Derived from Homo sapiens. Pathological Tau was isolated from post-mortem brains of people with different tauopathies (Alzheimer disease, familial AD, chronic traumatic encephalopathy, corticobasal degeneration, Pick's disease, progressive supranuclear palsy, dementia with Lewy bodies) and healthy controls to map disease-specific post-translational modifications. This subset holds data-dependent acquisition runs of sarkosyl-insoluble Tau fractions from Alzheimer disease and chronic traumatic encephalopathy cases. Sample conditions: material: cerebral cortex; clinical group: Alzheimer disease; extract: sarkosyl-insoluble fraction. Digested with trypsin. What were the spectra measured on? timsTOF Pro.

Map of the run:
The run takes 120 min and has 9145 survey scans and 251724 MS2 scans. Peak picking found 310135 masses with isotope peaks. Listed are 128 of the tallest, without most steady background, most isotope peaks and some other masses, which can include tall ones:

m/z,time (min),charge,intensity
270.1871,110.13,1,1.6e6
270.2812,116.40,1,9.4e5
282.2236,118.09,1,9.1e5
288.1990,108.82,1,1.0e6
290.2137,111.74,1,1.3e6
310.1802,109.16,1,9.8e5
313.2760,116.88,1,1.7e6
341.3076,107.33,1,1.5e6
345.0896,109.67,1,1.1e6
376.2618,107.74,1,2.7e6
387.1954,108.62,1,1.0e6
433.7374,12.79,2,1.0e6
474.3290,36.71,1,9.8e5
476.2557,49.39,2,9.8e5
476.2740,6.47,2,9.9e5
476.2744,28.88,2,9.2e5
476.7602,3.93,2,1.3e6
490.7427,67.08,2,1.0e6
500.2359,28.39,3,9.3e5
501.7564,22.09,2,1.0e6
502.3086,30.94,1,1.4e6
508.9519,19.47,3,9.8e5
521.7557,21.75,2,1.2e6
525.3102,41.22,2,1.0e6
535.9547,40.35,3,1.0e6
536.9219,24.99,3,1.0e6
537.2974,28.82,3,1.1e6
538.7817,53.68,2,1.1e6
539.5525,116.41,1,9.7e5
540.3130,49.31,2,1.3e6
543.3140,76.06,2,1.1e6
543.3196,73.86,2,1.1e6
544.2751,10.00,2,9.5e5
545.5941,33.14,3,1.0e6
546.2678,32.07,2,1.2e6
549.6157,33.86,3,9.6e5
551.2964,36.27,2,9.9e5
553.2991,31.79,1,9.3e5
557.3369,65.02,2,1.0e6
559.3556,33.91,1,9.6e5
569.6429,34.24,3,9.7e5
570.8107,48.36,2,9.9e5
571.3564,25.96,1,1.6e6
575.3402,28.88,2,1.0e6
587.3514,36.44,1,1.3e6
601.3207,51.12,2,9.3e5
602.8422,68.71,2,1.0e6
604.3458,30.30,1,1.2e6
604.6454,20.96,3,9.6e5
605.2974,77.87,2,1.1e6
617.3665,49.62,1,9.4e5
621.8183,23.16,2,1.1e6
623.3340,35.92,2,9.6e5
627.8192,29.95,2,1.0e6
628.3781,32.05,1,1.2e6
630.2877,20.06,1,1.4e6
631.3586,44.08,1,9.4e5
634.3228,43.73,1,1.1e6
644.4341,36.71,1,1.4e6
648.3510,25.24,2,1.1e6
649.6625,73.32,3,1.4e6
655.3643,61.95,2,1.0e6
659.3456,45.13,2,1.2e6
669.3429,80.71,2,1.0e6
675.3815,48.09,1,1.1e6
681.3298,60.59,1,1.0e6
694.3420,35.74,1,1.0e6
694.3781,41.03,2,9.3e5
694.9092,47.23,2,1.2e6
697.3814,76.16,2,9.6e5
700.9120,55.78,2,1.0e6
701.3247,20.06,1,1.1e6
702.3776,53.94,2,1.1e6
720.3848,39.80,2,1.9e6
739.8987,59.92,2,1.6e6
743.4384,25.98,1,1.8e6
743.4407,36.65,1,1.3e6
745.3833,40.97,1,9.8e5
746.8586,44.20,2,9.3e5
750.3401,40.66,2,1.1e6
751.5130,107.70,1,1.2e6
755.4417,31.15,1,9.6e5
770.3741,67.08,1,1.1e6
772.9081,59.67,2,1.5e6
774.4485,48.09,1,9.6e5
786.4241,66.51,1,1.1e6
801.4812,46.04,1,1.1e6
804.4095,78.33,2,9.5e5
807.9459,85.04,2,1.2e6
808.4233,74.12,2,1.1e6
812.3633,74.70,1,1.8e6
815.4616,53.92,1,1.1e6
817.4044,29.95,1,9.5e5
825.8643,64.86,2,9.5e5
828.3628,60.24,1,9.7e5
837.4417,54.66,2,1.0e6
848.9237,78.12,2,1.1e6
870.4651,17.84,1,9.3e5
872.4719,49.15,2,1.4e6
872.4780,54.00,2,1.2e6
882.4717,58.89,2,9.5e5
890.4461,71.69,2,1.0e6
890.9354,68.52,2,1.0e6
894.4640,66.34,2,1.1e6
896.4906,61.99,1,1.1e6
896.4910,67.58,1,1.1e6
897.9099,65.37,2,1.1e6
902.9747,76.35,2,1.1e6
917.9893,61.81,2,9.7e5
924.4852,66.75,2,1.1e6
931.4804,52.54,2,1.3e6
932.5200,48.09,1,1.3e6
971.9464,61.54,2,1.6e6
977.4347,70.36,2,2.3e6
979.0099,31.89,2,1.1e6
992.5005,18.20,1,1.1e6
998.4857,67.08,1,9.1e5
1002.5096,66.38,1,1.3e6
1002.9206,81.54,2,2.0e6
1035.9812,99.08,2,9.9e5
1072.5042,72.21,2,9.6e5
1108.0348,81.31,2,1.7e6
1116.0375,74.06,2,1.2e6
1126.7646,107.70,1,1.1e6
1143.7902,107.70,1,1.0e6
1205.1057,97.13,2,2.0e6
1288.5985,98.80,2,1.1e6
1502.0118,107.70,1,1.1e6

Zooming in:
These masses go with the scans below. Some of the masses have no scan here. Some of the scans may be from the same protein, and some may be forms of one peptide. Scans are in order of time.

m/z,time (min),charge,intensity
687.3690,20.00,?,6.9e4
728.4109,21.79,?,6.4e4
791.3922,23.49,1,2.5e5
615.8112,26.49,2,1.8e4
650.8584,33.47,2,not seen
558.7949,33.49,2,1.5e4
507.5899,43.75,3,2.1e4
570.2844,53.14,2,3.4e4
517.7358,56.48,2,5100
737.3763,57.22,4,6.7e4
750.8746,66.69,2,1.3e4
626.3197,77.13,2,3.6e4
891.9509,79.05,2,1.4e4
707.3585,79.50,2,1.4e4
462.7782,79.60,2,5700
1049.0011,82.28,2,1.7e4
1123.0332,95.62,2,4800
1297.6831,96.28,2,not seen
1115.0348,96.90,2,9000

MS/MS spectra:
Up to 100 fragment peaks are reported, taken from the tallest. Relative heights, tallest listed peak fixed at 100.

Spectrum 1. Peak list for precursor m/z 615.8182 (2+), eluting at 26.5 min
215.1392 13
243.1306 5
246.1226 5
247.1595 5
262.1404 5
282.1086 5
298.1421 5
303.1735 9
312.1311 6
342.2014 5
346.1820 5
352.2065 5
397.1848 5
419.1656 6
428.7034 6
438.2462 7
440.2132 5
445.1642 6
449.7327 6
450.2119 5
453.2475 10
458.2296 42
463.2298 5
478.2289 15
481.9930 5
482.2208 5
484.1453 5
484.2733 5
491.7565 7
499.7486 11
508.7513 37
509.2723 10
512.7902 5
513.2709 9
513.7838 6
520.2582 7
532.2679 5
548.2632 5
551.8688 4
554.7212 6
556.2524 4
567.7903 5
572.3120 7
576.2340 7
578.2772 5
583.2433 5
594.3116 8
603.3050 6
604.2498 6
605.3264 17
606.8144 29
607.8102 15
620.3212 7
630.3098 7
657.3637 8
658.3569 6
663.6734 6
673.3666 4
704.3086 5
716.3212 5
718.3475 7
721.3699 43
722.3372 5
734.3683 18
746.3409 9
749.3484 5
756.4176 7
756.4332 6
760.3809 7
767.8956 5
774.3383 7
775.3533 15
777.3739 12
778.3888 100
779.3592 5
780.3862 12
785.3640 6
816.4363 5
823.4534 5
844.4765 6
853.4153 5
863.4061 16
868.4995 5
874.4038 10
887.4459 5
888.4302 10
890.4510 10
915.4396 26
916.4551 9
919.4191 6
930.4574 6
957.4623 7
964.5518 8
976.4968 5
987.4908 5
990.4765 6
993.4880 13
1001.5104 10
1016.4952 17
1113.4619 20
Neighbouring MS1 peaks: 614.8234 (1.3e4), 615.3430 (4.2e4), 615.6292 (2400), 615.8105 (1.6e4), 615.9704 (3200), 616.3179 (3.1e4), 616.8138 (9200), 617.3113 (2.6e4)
Marked peaks:
- y3 +C(pam)TR, 450.2119
- y5 +AV, 620.3212
- y6 +T, 721.3699
- y7 +G, 778.3888
- y8 +H, 915.4396
- y8++, 458.2296
- y9 +T, 1016.4952
- y9++, 508.7513
- b2 +TL, 215.1392
- b4 +TH, 453.2475
- b9++, 478.2289
- y7-H2O, 760.3809
- y9-H2O++, 499.7486
- prec-H2O++, 606.8144
- internal-THGT, 397.1848
Possible identities:
#1 TLTHGTAVC(pam)TR: confident, 99%

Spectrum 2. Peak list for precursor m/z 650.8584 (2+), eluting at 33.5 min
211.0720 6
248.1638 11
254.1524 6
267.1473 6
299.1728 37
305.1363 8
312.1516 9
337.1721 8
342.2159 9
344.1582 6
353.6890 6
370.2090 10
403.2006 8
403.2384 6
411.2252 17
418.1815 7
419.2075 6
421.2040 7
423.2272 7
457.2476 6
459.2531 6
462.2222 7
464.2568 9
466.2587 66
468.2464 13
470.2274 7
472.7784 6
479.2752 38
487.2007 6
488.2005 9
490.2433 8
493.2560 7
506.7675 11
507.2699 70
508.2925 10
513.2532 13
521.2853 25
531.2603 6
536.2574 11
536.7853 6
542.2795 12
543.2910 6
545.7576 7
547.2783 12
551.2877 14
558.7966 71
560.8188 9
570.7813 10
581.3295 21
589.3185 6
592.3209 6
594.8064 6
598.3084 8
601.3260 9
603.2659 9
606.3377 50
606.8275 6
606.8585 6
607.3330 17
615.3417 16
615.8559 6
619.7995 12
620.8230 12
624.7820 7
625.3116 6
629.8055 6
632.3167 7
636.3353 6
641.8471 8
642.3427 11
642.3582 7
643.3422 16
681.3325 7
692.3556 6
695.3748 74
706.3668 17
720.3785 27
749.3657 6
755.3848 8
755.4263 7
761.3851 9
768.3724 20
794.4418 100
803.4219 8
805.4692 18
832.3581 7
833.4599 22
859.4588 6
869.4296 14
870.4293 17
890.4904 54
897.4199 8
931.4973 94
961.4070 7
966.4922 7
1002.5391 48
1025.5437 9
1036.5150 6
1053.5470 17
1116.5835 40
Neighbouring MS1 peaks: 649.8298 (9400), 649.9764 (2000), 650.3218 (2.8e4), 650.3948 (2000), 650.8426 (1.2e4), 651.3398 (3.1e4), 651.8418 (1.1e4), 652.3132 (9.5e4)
Marked peaks:
- y2 +TK, 248.1638
- y3 +Y, 411.2252
- y4 +G, 468.2464
- y5 +L, 581.3295
- y6 +N, 695.3748
- y7 +V, 794.4418
- y8 +H, 931.4973
- y8++, 466.2587
- y9 +A, 1002.5391
- y10 +N, 1116.5835
- y10++, 558.7966
- y11++ +I, 615.3417
- b3 +AIN, 299.1728
- b4 +A, 370.2090
- b5 +H, 507.2699
- b6 +V, 606.3377
- b7 +N, 720.3785
- b8 +L, 833.4599
- b9 +G, 890.4904
- b10 +Y, 1053.5470
- y8-H2O++, 457.2476
- y9-NH3++, 493.2560
- y11-NH3++, 606.8275
- b5-NH3, 490.2433
- b6-NH3, 589.3185
- b10-NH3, 1036.5150
- a4, 342.2159
- a5, 479.2752
- a8, 805.4692
- prec-H2O++, 641.8471
- prec-NH3++, 642.3427
Possible identities:
#1 AINAHVNLGYTK: confident, 99%

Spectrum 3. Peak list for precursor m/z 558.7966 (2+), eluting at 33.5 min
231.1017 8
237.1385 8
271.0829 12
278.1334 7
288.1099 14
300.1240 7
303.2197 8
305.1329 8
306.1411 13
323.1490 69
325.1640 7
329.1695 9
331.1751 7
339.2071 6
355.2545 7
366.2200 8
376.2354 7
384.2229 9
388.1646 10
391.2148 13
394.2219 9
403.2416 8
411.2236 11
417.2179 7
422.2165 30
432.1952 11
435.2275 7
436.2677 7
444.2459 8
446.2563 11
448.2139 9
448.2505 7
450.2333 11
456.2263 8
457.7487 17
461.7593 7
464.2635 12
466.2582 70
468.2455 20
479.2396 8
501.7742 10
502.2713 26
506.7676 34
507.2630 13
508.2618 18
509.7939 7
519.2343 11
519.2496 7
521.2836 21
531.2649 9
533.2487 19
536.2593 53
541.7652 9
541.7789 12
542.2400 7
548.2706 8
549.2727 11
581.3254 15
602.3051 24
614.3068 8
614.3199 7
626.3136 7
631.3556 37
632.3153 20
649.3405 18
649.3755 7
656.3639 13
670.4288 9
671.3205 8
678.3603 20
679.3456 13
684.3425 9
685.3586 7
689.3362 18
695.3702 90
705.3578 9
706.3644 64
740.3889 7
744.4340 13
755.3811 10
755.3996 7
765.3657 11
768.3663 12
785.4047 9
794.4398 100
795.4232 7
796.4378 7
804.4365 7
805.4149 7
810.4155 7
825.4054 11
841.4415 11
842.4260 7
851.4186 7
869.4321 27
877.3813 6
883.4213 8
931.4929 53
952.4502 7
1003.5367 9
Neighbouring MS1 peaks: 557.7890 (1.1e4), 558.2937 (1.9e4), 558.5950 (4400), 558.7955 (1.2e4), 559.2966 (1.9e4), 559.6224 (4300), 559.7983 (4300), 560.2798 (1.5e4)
Against scan 2, the neutral mass is about 184.12 Da lighter. The peaks in common include that scan's y3, y4, y5, y6, y7, y8 and y8++. Shifted by that mass: that scan's b5 to 323.1490 (b3 here), b6 to 422.2165 (b4 here), b7 to 536.2593 (b5 here), b8 to 649.3405 (b6 here), b9 to 706.3644 (b7 here).
Marked peaks:
- y3 +YTK, 411.2236
- y4 +G, 468.2455
- y5 +L, 581.3254
- y6 +N, 695.3702
- y7 +V, 794.4398
- y8 +H, 931.4929
- y8++, 466.2582
- y9++ +A, 501.7742
- b3 +NAH, 323.1490
- b4 +V, 422.2165
- b5 +N, 536.2593
- b6 +L, 649.3405
- b7 +G, 706.3644
- b8 +Y, 869.4321
- y4-H2O, 450.2333
- y8-NH3++, 457.7487
- b3-H2O, 305.1329
- b5-NH3, 519.2343
- b6-NH3, 632.3153
- b7-NH3, 689.3362
- b8-H2O, 851.4186
- b9-H2O, 952.4502
- a4, 394.2219
- a5, 508.2618
- internal-VNLG, 384.2229
- internal-LGYT, 435.2275
- internal-HVNL, 464.2635
Possible identities:
#1 NAHVNLGYTK: confident, 99%

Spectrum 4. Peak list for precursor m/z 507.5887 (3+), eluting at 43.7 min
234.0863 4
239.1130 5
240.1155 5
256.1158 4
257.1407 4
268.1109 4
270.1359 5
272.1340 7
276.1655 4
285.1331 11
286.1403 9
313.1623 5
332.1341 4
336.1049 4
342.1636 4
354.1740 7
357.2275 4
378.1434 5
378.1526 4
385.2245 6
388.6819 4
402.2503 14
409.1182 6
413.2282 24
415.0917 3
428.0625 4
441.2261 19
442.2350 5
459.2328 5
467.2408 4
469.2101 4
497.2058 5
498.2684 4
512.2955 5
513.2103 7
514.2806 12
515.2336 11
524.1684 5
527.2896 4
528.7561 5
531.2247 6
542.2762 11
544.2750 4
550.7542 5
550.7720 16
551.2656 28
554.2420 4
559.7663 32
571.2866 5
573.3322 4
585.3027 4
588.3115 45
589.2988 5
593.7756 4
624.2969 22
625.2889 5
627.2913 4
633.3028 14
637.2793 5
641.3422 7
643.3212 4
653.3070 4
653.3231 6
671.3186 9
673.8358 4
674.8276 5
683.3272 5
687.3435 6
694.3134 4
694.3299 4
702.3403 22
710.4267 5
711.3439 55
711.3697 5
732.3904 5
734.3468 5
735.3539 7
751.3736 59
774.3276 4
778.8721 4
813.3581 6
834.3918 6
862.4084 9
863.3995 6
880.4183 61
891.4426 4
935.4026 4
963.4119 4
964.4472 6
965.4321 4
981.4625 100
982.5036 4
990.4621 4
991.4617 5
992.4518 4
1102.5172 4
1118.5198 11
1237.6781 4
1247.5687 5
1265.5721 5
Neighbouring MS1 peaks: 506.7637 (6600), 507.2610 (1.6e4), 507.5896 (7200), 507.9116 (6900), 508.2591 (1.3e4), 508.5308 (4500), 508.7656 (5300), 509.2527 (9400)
Marked peaks:
- y3 +LNR, 402.2503
- y5 +GE, 588.3115
- y6 +Y, 751.3736
- y7 +E, 880.4183
- y8 +T, 981.4625
- y9 +H, 1118.5198
- y9++, 559.7663
- y10 +F, 1265.5721
- y10++, 633.3028
- y12++ +GV, 711.3439
- b6, 641.3422
- b9 +EYG, 990.4621
- b12++ +ELN, 673.8358
- y2-NH3, 272.1340
- y4-H2O++, 257.1407
- y5-NH3, 571.2866
- y5-NH3++, 286.1403
- y6-NH3, 734.3468
- y7-H2O, 862.4084
- y7-NH3, 863.3995
- y8-NH3, 964.4472
- y9-H2O++, 550.7542
- y10-H2O, 1247.5687
- y10-H2O++, 624.2969
- y12-H2O++, 702.3403
- b4-H2O, 385.2245
- internal-HT, 239.1130
- internal-FH, 285.1331
- internal-GVFH, 441.2261
- internal-HTEY, 531.2247
Possible identities:
#1 VGVFHTEYGELNR: confident, 99%

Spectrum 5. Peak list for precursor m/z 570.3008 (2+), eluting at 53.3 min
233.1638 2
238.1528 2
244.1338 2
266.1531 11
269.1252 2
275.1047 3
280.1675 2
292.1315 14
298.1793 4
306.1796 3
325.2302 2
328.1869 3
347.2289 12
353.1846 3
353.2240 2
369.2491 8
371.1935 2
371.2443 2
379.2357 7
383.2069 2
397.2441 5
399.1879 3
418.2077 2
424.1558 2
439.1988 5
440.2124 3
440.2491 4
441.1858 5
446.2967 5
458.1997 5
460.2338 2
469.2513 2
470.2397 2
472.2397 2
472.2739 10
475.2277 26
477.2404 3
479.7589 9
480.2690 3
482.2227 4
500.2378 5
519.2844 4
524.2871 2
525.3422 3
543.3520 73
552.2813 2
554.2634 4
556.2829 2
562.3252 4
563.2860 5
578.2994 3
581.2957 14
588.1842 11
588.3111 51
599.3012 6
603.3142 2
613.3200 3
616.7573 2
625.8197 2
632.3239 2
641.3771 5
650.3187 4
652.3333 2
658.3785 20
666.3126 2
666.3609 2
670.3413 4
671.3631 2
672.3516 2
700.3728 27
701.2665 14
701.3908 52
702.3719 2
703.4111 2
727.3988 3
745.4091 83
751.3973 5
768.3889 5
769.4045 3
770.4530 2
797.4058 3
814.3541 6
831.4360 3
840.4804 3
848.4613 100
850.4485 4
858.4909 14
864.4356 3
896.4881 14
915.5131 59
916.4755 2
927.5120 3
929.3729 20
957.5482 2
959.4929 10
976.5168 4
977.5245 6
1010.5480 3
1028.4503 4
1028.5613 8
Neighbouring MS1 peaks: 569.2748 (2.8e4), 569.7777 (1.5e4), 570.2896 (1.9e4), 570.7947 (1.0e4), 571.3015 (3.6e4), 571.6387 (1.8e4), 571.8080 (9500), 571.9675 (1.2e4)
Marked peaks:
- y3 +NER, 418.2077
- y4 +G, 475.2277
- y5 +L, 588.3111
- y6 +L, 701.3908
- y7 +F, 848.4613
- y8 +Q, 976.5168
- b2 +YQ, 292.1315
- b3 +F, 439.1988
- b4 +L, 552.2813
- y4-NH3, 458.1997
- y7-NH3, 831.4360
- y8-NH3, 959.4929
- y8-H2O++, 479.7589
- b2-NH3, 275.1047
- a4, 524.2871
Possible identities:
#1 YQFLLGNER: confident, 99%

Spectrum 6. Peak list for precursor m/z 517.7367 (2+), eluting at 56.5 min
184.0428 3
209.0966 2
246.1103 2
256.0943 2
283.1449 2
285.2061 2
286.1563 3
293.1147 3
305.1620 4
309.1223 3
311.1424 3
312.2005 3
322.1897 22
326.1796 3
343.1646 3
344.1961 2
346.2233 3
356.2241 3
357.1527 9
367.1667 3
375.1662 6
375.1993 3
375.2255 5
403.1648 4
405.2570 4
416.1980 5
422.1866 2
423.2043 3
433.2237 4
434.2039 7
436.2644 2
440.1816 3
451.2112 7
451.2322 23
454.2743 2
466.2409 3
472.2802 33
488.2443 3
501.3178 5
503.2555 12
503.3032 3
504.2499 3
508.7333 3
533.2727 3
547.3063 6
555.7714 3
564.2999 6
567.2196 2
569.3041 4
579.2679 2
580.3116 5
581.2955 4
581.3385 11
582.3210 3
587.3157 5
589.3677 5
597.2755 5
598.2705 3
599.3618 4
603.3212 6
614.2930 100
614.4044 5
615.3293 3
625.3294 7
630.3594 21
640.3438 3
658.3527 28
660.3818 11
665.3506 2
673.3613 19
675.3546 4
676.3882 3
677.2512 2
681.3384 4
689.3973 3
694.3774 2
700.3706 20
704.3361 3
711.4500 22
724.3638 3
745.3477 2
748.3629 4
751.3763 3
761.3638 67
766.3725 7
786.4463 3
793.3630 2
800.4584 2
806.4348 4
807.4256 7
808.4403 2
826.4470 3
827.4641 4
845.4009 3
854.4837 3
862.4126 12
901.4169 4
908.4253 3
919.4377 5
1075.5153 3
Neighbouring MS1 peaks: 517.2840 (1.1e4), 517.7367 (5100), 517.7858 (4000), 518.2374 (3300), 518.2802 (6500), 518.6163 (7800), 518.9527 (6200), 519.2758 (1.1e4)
Marked peaks:
- y2 +FR, 322.1897
- y3 +E, 451.2322
- y4 +Y, 614.2930
- y5 +F, 761.3638
- y6 +T, 862.4126
- y7 +G, 919.4377
- y2-NH3, 305.1620
- y3-H2O, 433.2237
- y3-NH3, 434.2039
- y4-NH3, 597.2755
- y7-H2O, 901.4169
- y7-H2O++, 451.2112
- b3-H2O, 256.0943
- b4-H2O, 403.1648
- a3, 246.1103
- prec-H2O++, 508.7333
- internal-FYE, 440.1816
Possible identities:
#1 DGTFYEFR: confident, 99%

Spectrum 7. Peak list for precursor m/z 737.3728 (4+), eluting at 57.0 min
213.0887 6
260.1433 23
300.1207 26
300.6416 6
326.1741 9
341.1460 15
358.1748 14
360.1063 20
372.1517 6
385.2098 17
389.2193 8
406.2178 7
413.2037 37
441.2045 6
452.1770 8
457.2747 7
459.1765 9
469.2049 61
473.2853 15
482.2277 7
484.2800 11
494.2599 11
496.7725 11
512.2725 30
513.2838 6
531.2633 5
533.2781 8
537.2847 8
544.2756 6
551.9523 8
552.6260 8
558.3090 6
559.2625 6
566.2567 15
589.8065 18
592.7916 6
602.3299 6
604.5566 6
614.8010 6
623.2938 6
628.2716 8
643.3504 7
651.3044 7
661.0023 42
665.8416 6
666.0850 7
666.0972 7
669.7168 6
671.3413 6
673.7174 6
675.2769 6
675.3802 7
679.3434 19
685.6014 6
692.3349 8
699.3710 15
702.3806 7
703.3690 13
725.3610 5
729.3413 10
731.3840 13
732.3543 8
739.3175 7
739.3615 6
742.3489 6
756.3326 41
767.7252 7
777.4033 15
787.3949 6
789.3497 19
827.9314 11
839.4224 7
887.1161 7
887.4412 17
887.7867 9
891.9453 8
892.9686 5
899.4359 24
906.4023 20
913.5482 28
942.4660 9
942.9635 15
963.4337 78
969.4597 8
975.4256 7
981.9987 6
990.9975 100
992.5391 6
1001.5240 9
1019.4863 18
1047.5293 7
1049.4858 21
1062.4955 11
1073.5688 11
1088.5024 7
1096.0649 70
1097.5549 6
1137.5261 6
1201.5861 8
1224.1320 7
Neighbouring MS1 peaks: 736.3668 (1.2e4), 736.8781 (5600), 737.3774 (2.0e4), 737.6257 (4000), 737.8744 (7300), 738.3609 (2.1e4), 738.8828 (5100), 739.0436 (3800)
Marked peaks:
- y4, 473.2853
- y5 +E, 602.3299
- y6 +P, 699.3710
- y8 +RH, 992.5391
- y8++, 496.7725
- y10++ +AD, 589.8065
- y12++ +QV, 703.3690
- y14+++ +TF, 551.9523
- y15++ +E, 891.9453
- y16++ +T, 942.4660
- y17++ +P, 990.9975
- y17+++, 661.0023
- y18++ +I, 1047.5293
- y19++ +P, 1096.0649
- y21++ +QQ, 1224.1320
- y23+++ +PD, 887.1161
- b5, 628.2716
- b6 +Q, 756.3326
- y17-H2O++, 981.9987
- b6-NH3, 739.3175
- a2, 260.1433
- internal-PDQ, 341.1460
- internal-DQQ, 372.1517
- internal-PDQQ, 469.2049
- internal-PDQQP, 566.2567
- internal-PDQQPI, 679.3434
- y16++ M+1, 942.9635
Possible identities:
#1 C(pam)LPDQQPIPTETFQVADRHPEVAQR: confident, 99%

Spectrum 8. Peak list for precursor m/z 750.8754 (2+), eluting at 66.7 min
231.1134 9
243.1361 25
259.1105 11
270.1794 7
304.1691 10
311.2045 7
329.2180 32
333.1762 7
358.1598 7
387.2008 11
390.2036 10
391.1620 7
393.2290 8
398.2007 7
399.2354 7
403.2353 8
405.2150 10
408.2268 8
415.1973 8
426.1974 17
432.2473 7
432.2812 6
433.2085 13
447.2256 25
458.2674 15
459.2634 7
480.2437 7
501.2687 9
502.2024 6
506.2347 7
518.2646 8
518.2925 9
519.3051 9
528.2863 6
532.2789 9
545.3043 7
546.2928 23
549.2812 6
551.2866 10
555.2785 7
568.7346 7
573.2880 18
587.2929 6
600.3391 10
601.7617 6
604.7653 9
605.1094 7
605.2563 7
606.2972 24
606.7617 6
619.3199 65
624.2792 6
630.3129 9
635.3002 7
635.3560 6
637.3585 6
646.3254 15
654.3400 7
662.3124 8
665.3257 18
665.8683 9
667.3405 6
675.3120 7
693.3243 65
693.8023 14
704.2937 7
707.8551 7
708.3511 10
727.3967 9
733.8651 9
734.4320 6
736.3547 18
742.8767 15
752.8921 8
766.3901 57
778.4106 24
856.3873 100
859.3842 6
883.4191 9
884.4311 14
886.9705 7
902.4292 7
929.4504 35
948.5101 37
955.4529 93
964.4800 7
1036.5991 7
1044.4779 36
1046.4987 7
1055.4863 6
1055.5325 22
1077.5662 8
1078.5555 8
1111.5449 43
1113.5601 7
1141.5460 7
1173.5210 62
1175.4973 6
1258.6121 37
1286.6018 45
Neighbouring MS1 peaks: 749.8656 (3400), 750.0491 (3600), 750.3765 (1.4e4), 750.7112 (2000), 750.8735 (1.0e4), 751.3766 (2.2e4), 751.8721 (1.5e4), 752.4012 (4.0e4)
Marked peaks:
- y3 +EGK, 333.1762
- y4 +V, 432.2473
- y5 +C(pam), 606.2972
- y6 +S, 693.3243
- y7 +Y, 856.3873
- y8 +V, 955.4529
- y10 +GV, 1111.5449
- y11 +F, 1258.6121
- b2 +IE, 243.1361
- b3 +F, 390.2036
- b4 +G, 447.2256
- b5 +V, 546.2928
- y6-H2O, 675.3120
- b5-H2O, 528.2863
- internal-FGVV, 403.2353
- internal-EFGV, 433.2085
Possible identities:
#1 IEFGVVYSC(pam)VEGK: confident, 99%
Probable co-eluting peptide: SKIEDYFPEFAR, 2+, precursor 751.38. Ions: b3 329.2180, b5 573.2880, y5 619.3199, b6 736.3547, y6 766.3901, b7 883.4191, y7 929.4504, y8 1044.4779, y9 1173.5210, y10 1286.6018

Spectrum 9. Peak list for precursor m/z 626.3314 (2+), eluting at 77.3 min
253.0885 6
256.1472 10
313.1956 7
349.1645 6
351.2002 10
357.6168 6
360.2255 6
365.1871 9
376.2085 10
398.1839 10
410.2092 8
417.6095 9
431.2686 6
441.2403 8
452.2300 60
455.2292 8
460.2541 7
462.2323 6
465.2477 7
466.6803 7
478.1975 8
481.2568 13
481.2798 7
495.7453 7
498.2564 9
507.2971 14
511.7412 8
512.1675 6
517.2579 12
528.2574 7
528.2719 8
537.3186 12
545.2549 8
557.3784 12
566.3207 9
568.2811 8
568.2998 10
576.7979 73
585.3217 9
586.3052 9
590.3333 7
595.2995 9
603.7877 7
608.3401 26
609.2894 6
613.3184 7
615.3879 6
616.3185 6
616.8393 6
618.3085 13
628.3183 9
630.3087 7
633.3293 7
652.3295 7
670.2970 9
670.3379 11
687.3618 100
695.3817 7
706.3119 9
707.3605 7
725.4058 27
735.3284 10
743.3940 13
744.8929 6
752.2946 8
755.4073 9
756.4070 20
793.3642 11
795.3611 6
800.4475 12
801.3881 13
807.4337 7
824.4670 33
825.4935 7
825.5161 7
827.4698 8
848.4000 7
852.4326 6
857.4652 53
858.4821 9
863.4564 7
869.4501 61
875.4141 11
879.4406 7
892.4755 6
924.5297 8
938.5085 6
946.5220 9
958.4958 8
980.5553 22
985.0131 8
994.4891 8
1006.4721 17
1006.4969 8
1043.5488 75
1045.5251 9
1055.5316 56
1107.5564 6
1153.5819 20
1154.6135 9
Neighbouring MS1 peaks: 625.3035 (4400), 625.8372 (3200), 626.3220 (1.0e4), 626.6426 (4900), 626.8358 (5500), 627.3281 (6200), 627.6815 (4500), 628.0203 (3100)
Marked peaks:
- y3 +NVK, 360.2255
- y4 +F, 507.2971
- y5 +T, 608.3401
- y6 +F, 755.4073
- y7 +N, 869.4501
- y8 +W, 1055.5316
- y8++, 528.2719
- y9++ +P, 576.7979
- b8, 1006.4721
- y5-H2O, 590.3333
- y7-NH3, 852.4326
- y9-NH3++, 568.2811
- b7-NH3, 875.4141
- internal-PWN, 398.1839
- internal-TFNV, 462.2323
- internal-PWNF, 545.2549
- internal-PWNFTF, 793.3642
Possible identities:
#1 VPWNFTFNVK: confident, 99%

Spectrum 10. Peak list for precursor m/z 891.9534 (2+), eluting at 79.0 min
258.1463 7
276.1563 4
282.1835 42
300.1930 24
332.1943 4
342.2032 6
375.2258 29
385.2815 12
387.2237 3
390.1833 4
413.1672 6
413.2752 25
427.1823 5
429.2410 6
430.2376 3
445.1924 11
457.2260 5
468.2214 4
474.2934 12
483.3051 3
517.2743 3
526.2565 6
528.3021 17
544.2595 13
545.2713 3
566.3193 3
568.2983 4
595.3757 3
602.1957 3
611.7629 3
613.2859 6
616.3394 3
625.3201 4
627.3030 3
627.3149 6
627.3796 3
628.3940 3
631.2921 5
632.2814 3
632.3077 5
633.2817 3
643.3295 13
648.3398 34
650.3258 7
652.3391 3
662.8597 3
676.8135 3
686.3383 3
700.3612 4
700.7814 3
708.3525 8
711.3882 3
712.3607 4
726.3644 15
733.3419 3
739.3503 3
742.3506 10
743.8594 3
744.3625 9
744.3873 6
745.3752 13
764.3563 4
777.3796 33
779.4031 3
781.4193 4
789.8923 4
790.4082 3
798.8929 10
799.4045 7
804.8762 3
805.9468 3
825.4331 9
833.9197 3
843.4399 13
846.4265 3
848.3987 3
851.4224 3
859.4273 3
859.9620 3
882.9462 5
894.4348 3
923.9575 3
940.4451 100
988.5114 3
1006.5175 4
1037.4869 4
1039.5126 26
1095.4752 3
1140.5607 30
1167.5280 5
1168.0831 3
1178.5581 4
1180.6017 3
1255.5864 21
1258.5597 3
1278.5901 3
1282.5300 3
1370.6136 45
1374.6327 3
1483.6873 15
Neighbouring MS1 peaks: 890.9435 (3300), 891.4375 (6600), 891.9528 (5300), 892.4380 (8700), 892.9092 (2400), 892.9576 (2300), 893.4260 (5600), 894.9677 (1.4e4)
Marked peaks:
- y2 +EK, 276.1563
- y3 +V, 375.2258
- y4 +V, 474.2934
- y5 +C(pam), 648.3398
- y6 +E, 777.3796
- y7 +Y, 940.4451
- y8 +V, 1039.5126
- y9 +T, 1140.5607
- y10 +D, 1255.5864
- y11 +D, 1370.6136
- y12 +L, 1483.6873
- y12++, 742.3506
- y13++ +L, 798.8929
- b3 +VSL, 300.1930
- b4 +L, 413.2752
- b5 +D, 528.3021
- b6 +D, 643.3295
- b7 +T, 744.3873
- b8 +V, 843.4399
- b9 +Y, 1006.5175
- y2-H2O, 258.1463
- y11-H2O++, 676.8135
- y12-H2O++, 733.3419
- y13-H2O++, 789.8923
- b3-H2O, 282.1835
- b6-H2O, 625.3201
- b7-H2O, 726.3644
- b8-H2O, 825.4331
- b9-H2O, 988.5114
- a4, 385.2815
- prec-H2O++, 882.9462
- internal-LLD, 342.2032
- internal-LDDT, 445.1924
- internal-LLDD, 457.2260
Possible identities:
#1 VSLLDDTVYEC(pam)VVEK: confident, 99%

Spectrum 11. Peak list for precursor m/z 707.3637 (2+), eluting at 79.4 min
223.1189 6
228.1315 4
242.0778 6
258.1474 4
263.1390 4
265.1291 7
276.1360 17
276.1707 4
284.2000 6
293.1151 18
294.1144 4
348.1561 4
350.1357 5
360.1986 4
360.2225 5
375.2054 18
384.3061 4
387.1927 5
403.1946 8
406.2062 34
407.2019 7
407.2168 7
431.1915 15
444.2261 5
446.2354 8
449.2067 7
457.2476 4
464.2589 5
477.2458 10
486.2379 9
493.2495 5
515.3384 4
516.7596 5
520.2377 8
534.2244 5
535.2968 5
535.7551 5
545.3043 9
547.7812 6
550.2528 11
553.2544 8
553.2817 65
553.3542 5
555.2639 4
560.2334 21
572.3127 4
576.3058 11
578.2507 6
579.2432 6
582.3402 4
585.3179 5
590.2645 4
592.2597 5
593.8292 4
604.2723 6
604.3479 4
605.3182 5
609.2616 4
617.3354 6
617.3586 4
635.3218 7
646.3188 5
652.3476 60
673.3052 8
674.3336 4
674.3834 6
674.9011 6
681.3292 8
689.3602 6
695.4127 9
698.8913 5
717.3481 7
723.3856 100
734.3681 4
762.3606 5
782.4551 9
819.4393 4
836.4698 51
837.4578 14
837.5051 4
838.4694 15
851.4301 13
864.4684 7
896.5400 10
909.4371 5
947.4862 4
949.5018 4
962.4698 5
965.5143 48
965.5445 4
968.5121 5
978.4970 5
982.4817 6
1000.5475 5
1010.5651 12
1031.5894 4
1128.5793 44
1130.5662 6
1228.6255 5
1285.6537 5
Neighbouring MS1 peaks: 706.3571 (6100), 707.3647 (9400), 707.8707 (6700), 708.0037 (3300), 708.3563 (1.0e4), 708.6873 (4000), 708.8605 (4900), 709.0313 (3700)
Marked peaks:
- y3 +QMK, 406.2062
- y4 +F, 553.2817
- y5 +V, 652.3476
- y6 +A, 723.3856
- y7 +L, 836.4698
- y8 +E, 965.5143
- y9 +Y, 1128.5793
- b4, 449.2067
- b5 +E, 578.2507
- b7 +LA, 762.3606
- y5-NH3, 635.3218
- y7-NH3, 819.4393
- y10-H2O++, 605.3182
- b4-H2O, 431.1915
- b5-H2O, 560.2334
- a3, 258.1474
- a5, 550.2528
- a7, 734.3681
- internal-VY, 263.1390
- internal-FQ, 276.1360
- internal-YE, 293.1151
- internal-VFQ, 375.2054
Possible identities:
#1 EGVYELAVFQMK: confident, 99%

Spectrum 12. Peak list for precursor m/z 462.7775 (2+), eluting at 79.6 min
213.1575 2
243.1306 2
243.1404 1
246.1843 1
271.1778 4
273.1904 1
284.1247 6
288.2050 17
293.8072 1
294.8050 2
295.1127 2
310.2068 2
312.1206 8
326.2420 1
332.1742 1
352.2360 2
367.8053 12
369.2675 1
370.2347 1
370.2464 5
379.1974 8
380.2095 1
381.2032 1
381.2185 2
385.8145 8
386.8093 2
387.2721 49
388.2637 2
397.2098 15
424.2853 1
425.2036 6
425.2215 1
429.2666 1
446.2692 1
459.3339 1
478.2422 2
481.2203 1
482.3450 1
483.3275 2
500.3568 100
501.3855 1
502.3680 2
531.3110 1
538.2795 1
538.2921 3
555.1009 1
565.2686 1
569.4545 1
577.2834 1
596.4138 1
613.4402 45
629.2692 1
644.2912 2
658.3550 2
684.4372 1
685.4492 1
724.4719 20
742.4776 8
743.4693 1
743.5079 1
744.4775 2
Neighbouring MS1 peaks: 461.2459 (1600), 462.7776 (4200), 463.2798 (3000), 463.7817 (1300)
Marked peaks:
- y2 +LR, 288.2050
- y3 +V, 387.2721
- y4 +I, 500.3568
- b3 +C(pam)IH, 425.2036
- b4 +I, 538.2795
- y2-NH3, 271.1778
- y3-NH3, 370.2464
- y4-H2O, 482.3450
- y4-NH3, 483.3275
- internal-IVL, 326.2420
Possible identities:
#1 C(pam)IHIVLR: doubtful, 30%
#2 C(pam)HIIVLR: doubtful, 10%
These differ by one swap of neighbours.

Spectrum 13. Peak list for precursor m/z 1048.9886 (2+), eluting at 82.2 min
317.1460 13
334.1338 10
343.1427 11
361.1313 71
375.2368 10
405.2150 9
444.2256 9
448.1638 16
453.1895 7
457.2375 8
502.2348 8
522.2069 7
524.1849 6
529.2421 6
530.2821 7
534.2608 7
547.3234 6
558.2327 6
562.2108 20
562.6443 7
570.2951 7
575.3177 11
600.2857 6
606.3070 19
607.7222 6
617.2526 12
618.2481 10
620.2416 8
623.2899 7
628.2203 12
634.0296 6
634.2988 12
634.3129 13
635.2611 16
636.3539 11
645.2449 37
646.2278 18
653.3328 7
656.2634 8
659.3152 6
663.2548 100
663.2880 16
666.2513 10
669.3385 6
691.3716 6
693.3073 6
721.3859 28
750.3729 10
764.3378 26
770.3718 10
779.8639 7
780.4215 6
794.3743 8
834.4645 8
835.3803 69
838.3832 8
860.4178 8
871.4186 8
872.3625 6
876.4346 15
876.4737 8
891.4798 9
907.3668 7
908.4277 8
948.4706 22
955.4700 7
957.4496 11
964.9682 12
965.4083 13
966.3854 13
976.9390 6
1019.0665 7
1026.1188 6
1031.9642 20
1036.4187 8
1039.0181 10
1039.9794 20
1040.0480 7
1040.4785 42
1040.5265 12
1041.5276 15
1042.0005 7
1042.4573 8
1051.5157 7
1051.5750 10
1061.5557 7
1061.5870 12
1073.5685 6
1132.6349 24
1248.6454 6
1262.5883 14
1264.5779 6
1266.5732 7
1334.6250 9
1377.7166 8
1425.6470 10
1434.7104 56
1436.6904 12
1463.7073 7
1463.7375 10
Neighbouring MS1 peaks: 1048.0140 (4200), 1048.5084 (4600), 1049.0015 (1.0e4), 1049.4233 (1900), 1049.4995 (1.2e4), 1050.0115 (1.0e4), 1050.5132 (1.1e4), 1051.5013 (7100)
Marked peaks:
- y3 +TER, 405.2150
- y4 +E, 534.2608
- y5 +E, 663.2880
- y6 +T, 764.3378
- y7 +A, 835.3803
- y8 +I, 948.4706
- y9 +L, 1061.5557
- y11++ +FE, 669.3385
- y12 +P, 1434.7104
- b2 +WC(pam), 361.1313
- b3 +S, 448.1638
- b4 +N, 562.2108
- b5 +T, 663.2548
- b7 +PF, 907.3668
- b8 +E, 1036.4187
- b10 +LI, 1262.5883
- y15-NH3++, 860.4178
- b5-H2O, 645.2449
- b5-NH3, 646.2278
- a5, 635.2611
- prec-H2O++, 1039.9794
- prec-NH3++, 1040.4785
Possible identities:
#1 WC(pam)SNTPFELIATEETER: confident, 98%
Probable co-eluting peptide: AGAFC(pam)LSEDAGLGISSTASLR, 2+, precursor 1049.02. Ions: y3 375.2368, y5 547.3234, b6 634.2988, y7 721.3859, y8 834.4645, b9 965.4083, y12 1132.6349, y15 1463.7375

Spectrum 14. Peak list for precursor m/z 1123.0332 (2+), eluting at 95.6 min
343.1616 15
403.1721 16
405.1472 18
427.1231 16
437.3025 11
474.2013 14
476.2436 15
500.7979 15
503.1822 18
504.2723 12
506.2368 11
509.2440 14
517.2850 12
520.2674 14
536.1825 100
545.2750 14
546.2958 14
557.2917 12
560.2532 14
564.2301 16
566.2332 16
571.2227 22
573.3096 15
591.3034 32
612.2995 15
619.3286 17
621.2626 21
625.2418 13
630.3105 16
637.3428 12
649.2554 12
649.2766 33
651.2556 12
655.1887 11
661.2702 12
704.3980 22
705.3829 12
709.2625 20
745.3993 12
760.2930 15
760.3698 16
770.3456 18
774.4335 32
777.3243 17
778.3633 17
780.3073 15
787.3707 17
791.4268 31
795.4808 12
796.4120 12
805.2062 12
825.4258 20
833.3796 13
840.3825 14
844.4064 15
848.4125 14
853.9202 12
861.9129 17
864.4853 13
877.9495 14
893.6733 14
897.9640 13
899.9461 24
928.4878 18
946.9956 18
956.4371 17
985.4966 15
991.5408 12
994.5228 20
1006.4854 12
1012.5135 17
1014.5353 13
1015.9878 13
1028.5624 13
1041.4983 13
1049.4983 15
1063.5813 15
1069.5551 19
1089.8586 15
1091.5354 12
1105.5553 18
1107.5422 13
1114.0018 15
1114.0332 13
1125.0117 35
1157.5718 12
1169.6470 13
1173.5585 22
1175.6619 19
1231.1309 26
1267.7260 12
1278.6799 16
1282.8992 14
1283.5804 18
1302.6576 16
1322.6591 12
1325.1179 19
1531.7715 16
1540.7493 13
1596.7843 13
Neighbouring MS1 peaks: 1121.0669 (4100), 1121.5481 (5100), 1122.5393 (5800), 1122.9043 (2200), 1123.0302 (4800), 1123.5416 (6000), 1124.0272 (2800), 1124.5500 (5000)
Marked peaks:
- y4, 504.2723
- y5 +S, 591.3034
- y6 +I, 704.3980
- y7 +S, 791.4268
- y9 +LS, 991.5408
- y15, 1596.7843
- y19++, 1049.4983
- b3 +M(ox)EQ, 405.1472
- b4 +M, 536.1825
- b5 +L, 649.2766
- b7 +GA, 777.3243
- y5-H2O, 573.3096
- y10-NH3++, 545.2750
- b7-NH3, 760.2930
- prec-H2O++, 1114.0332
Possible identities:
#1 M(ox)EQMLGAFQSDLSSISSEIR: fairly confident, 90%
#2 MEQM(ox)LGAFQSDLSSISSEIR: doubtful, 10%
Localization is not certain.

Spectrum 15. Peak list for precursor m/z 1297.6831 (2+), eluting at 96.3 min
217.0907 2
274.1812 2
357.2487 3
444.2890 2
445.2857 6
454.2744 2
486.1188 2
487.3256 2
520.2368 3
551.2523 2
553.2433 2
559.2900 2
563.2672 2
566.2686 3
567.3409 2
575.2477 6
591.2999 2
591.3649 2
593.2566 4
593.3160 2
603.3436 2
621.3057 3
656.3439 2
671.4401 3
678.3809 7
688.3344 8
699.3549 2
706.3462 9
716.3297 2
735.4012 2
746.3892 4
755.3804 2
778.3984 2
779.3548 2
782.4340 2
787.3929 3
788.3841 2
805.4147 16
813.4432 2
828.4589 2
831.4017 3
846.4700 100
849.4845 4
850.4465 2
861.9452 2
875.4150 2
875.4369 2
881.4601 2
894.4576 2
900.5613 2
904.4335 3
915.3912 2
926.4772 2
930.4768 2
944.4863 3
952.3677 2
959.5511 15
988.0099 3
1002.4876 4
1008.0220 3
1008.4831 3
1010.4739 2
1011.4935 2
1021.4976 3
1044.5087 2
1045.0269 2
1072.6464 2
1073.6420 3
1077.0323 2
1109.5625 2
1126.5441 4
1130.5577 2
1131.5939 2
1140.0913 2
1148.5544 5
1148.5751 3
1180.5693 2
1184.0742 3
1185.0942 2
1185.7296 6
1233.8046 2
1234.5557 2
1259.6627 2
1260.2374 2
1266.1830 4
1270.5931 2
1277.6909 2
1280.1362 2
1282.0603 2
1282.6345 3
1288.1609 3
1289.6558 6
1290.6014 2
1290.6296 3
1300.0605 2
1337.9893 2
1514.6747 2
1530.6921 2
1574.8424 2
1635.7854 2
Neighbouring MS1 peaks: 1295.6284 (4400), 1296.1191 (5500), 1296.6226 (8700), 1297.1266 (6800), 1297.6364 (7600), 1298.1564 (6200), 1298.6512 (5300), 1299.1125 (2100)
Marked peaks:
- y3 +PLK, 357.2487
- y4 +S, 444.2890
- y6 +SF, 678.3809
- y8 +PA, 846.4700
- y9 +I, 959.5511
- y10 +L, 1072.6464
- y11 +L, 1185.7296
- y14 +QNM(ox), 1574.8424
- y20++, 1140.0913
- b5, 593.2566
- b6 +L, 706.3462
- b7 +V, 805.4147
- b10 +SQQ, 1148.5544
- b14, 1635.7854
- y8-H2O, 828.4589
- y20-NH3++, 1131.5939
- b5-H2O, 575.2477
- b6-H2O, 688.3344
- b7-H2O, 787.3929
- b7-NH3, 788.3841
- b8-NH3, 875.4150
- b9-H2O, 1002.4876
- b10-H2O, 1130.5577
Possible identities:
#1 ESVNYLVSQQNM(ox)LLIPASFSPLK: confident, 99%

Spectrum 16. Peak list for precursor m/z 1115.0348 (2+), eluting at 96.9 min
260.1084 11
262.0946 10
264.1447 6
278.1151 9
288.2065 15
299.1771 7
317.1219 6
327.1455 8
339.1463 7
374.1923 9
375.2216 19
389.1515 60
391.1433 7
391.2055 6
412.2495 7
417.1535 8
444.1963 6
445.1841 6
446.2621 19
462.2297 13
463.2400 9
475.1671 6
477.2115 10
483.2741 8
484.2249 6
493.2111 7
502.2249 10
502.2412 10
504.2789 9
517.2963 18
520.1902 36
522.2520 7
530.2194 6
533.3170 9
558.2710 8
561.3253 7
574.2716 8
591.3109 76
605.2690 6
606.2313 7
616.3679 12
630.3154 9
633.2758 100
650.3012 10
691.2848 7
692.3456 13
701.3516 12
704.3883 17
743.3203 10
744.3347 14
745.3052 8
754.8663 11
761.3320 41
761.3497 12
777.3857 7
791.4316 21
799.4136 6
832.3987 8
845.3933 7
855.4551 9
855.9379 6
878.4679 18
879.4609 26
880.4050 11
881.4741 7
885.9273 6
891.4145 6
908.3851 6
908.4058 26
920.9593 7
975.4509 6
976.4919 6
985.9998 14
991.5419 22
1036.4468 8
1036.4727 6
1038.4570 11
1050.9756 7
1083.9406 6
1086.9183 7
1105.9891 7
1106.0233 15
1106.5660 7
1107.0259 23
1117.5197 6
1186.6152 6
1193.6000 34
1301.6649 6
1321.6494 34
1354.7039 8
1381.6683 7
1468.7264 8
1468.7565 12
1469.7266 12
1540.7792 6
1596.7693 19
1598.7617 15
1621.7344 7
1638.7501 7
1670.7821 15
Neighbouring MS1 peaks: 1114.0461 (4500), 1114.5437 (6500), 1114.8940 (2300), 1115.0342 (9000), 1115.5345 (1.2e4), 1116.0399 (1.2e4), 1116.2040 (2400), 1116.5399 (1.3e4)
Relative to scan 14, the neutral mass is about 16.00 Da lighter. Recurring here: scan 14's y4, y5, y6, y7, y9 and y15. Moved by the same mass: scan 14's b3 to 389.1515, b4 to 520.1902, b5 to 633.2758, b7 to 761.3320.
Marked peaks:
- y2 +IR, 288.2065
- y4 +SE, 504.2789
- y5 +S, 591.3109
- y6 +I, 704.3883
- y7 +S, 791.4316
- y8 +S, 878.4679
- y9 +L, 991.5419
- y10 +D, 1106.5660
- y11 +S, 1193.6000
- y12 +Q, 1321.6494
- y13 +F, 1468.7264
- y15 +GA, 1596.7693
- y16++ +L, 855.4551
- y17++ +M, 920.9593
- b3 +MEQ, 389.1515
- b4 +M, 520.1902
- b5 +L, 633.2758
- b7 +GA, 761.3320
- b8 +F, 908.4058
- b9 +Q, 1036.4468
- b15, 1638.7501
- y18-NH3++, 976.4919
- b7-H2O, 743.3203
- b15-NH3, 1621.7344
- a8, 880.4050
- prec-H2O++, 1106.0233
- internal-QM, 260.1084
- y13 M+1, 1469.7266
Possible identities:
#1 MEQMLGAFQSDLSSISSEIR: confident, 99%

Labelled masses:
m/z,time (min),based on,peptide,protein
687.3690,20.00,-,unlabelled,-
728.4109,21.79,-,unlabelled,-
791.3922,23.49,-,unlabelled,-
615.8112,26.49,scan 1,TLTHGTAVC(pam)TR,FABP3
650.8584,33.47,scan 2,AINAHVNLGYTK,NIPSNAP3B
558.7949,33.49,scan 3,NAHVNLGYTK,NIPSNAP3B
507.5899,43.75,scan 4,VGVFHTEYGELNR,NIPSNAP3B
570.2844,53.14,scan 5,YQFLLGNER,VPS52
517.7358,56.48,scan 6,DGTFYEFR,NIPSNAP3B
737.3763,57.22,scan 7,C(pam)LPDQQPIPTETFQVADRHPEVAQR,SEMA7A
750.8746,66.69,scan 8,IEFGVVYSC(pam)VEGK,IMPA1
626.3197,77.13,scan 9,VPWNFTFNVK,EPB41
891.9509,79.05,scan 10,VSLLDDTVYEC(pam)VVEK,EPB41
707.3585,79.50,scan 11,EGVYELAVFQMK,NIPSNAP3B
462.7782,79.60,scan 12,C(pam)IHIVLR (only a guess),"VPS52, if the peptide is right"
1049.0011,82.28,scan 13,WC(pam)SNTPFELIATEETER,MTURN
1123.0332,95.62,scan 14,M(ox)EQMLGAFQSDLSSISSEIR (site uncertain),VPS52
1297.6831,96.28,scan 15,ESVNYLVSQQNM(ox)LLIPASFSPLK,NIPSNAP3B
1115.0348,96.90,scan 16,MEQMLGAFQSDLSSISSEIR,VPS52

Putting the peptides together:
- Scans 2, 3, 4, 6, 11 and 15: 6 peptides of Protein NipSnap homolog 3B (NIPSNAP3B, Q9BS92). These scans cover residues 33-40, 143-154, 168-179, 181-193 and 225-247 of its 247 residues.
- Scans 5, 14 and 16: 2 peptides of Vacuolar protein sorting-associated protein 52 homolog (VPS52, Q8N1B4). These scans cover residues 126-145 and 270-278 of its 723 residues. Scan 12 may belong here too.
- Scans 9 and 10: 2 peptides of Protein 4.1 (EPB41, P11171). These scans cover residues 214-228 and 278-287 of its 864 residues.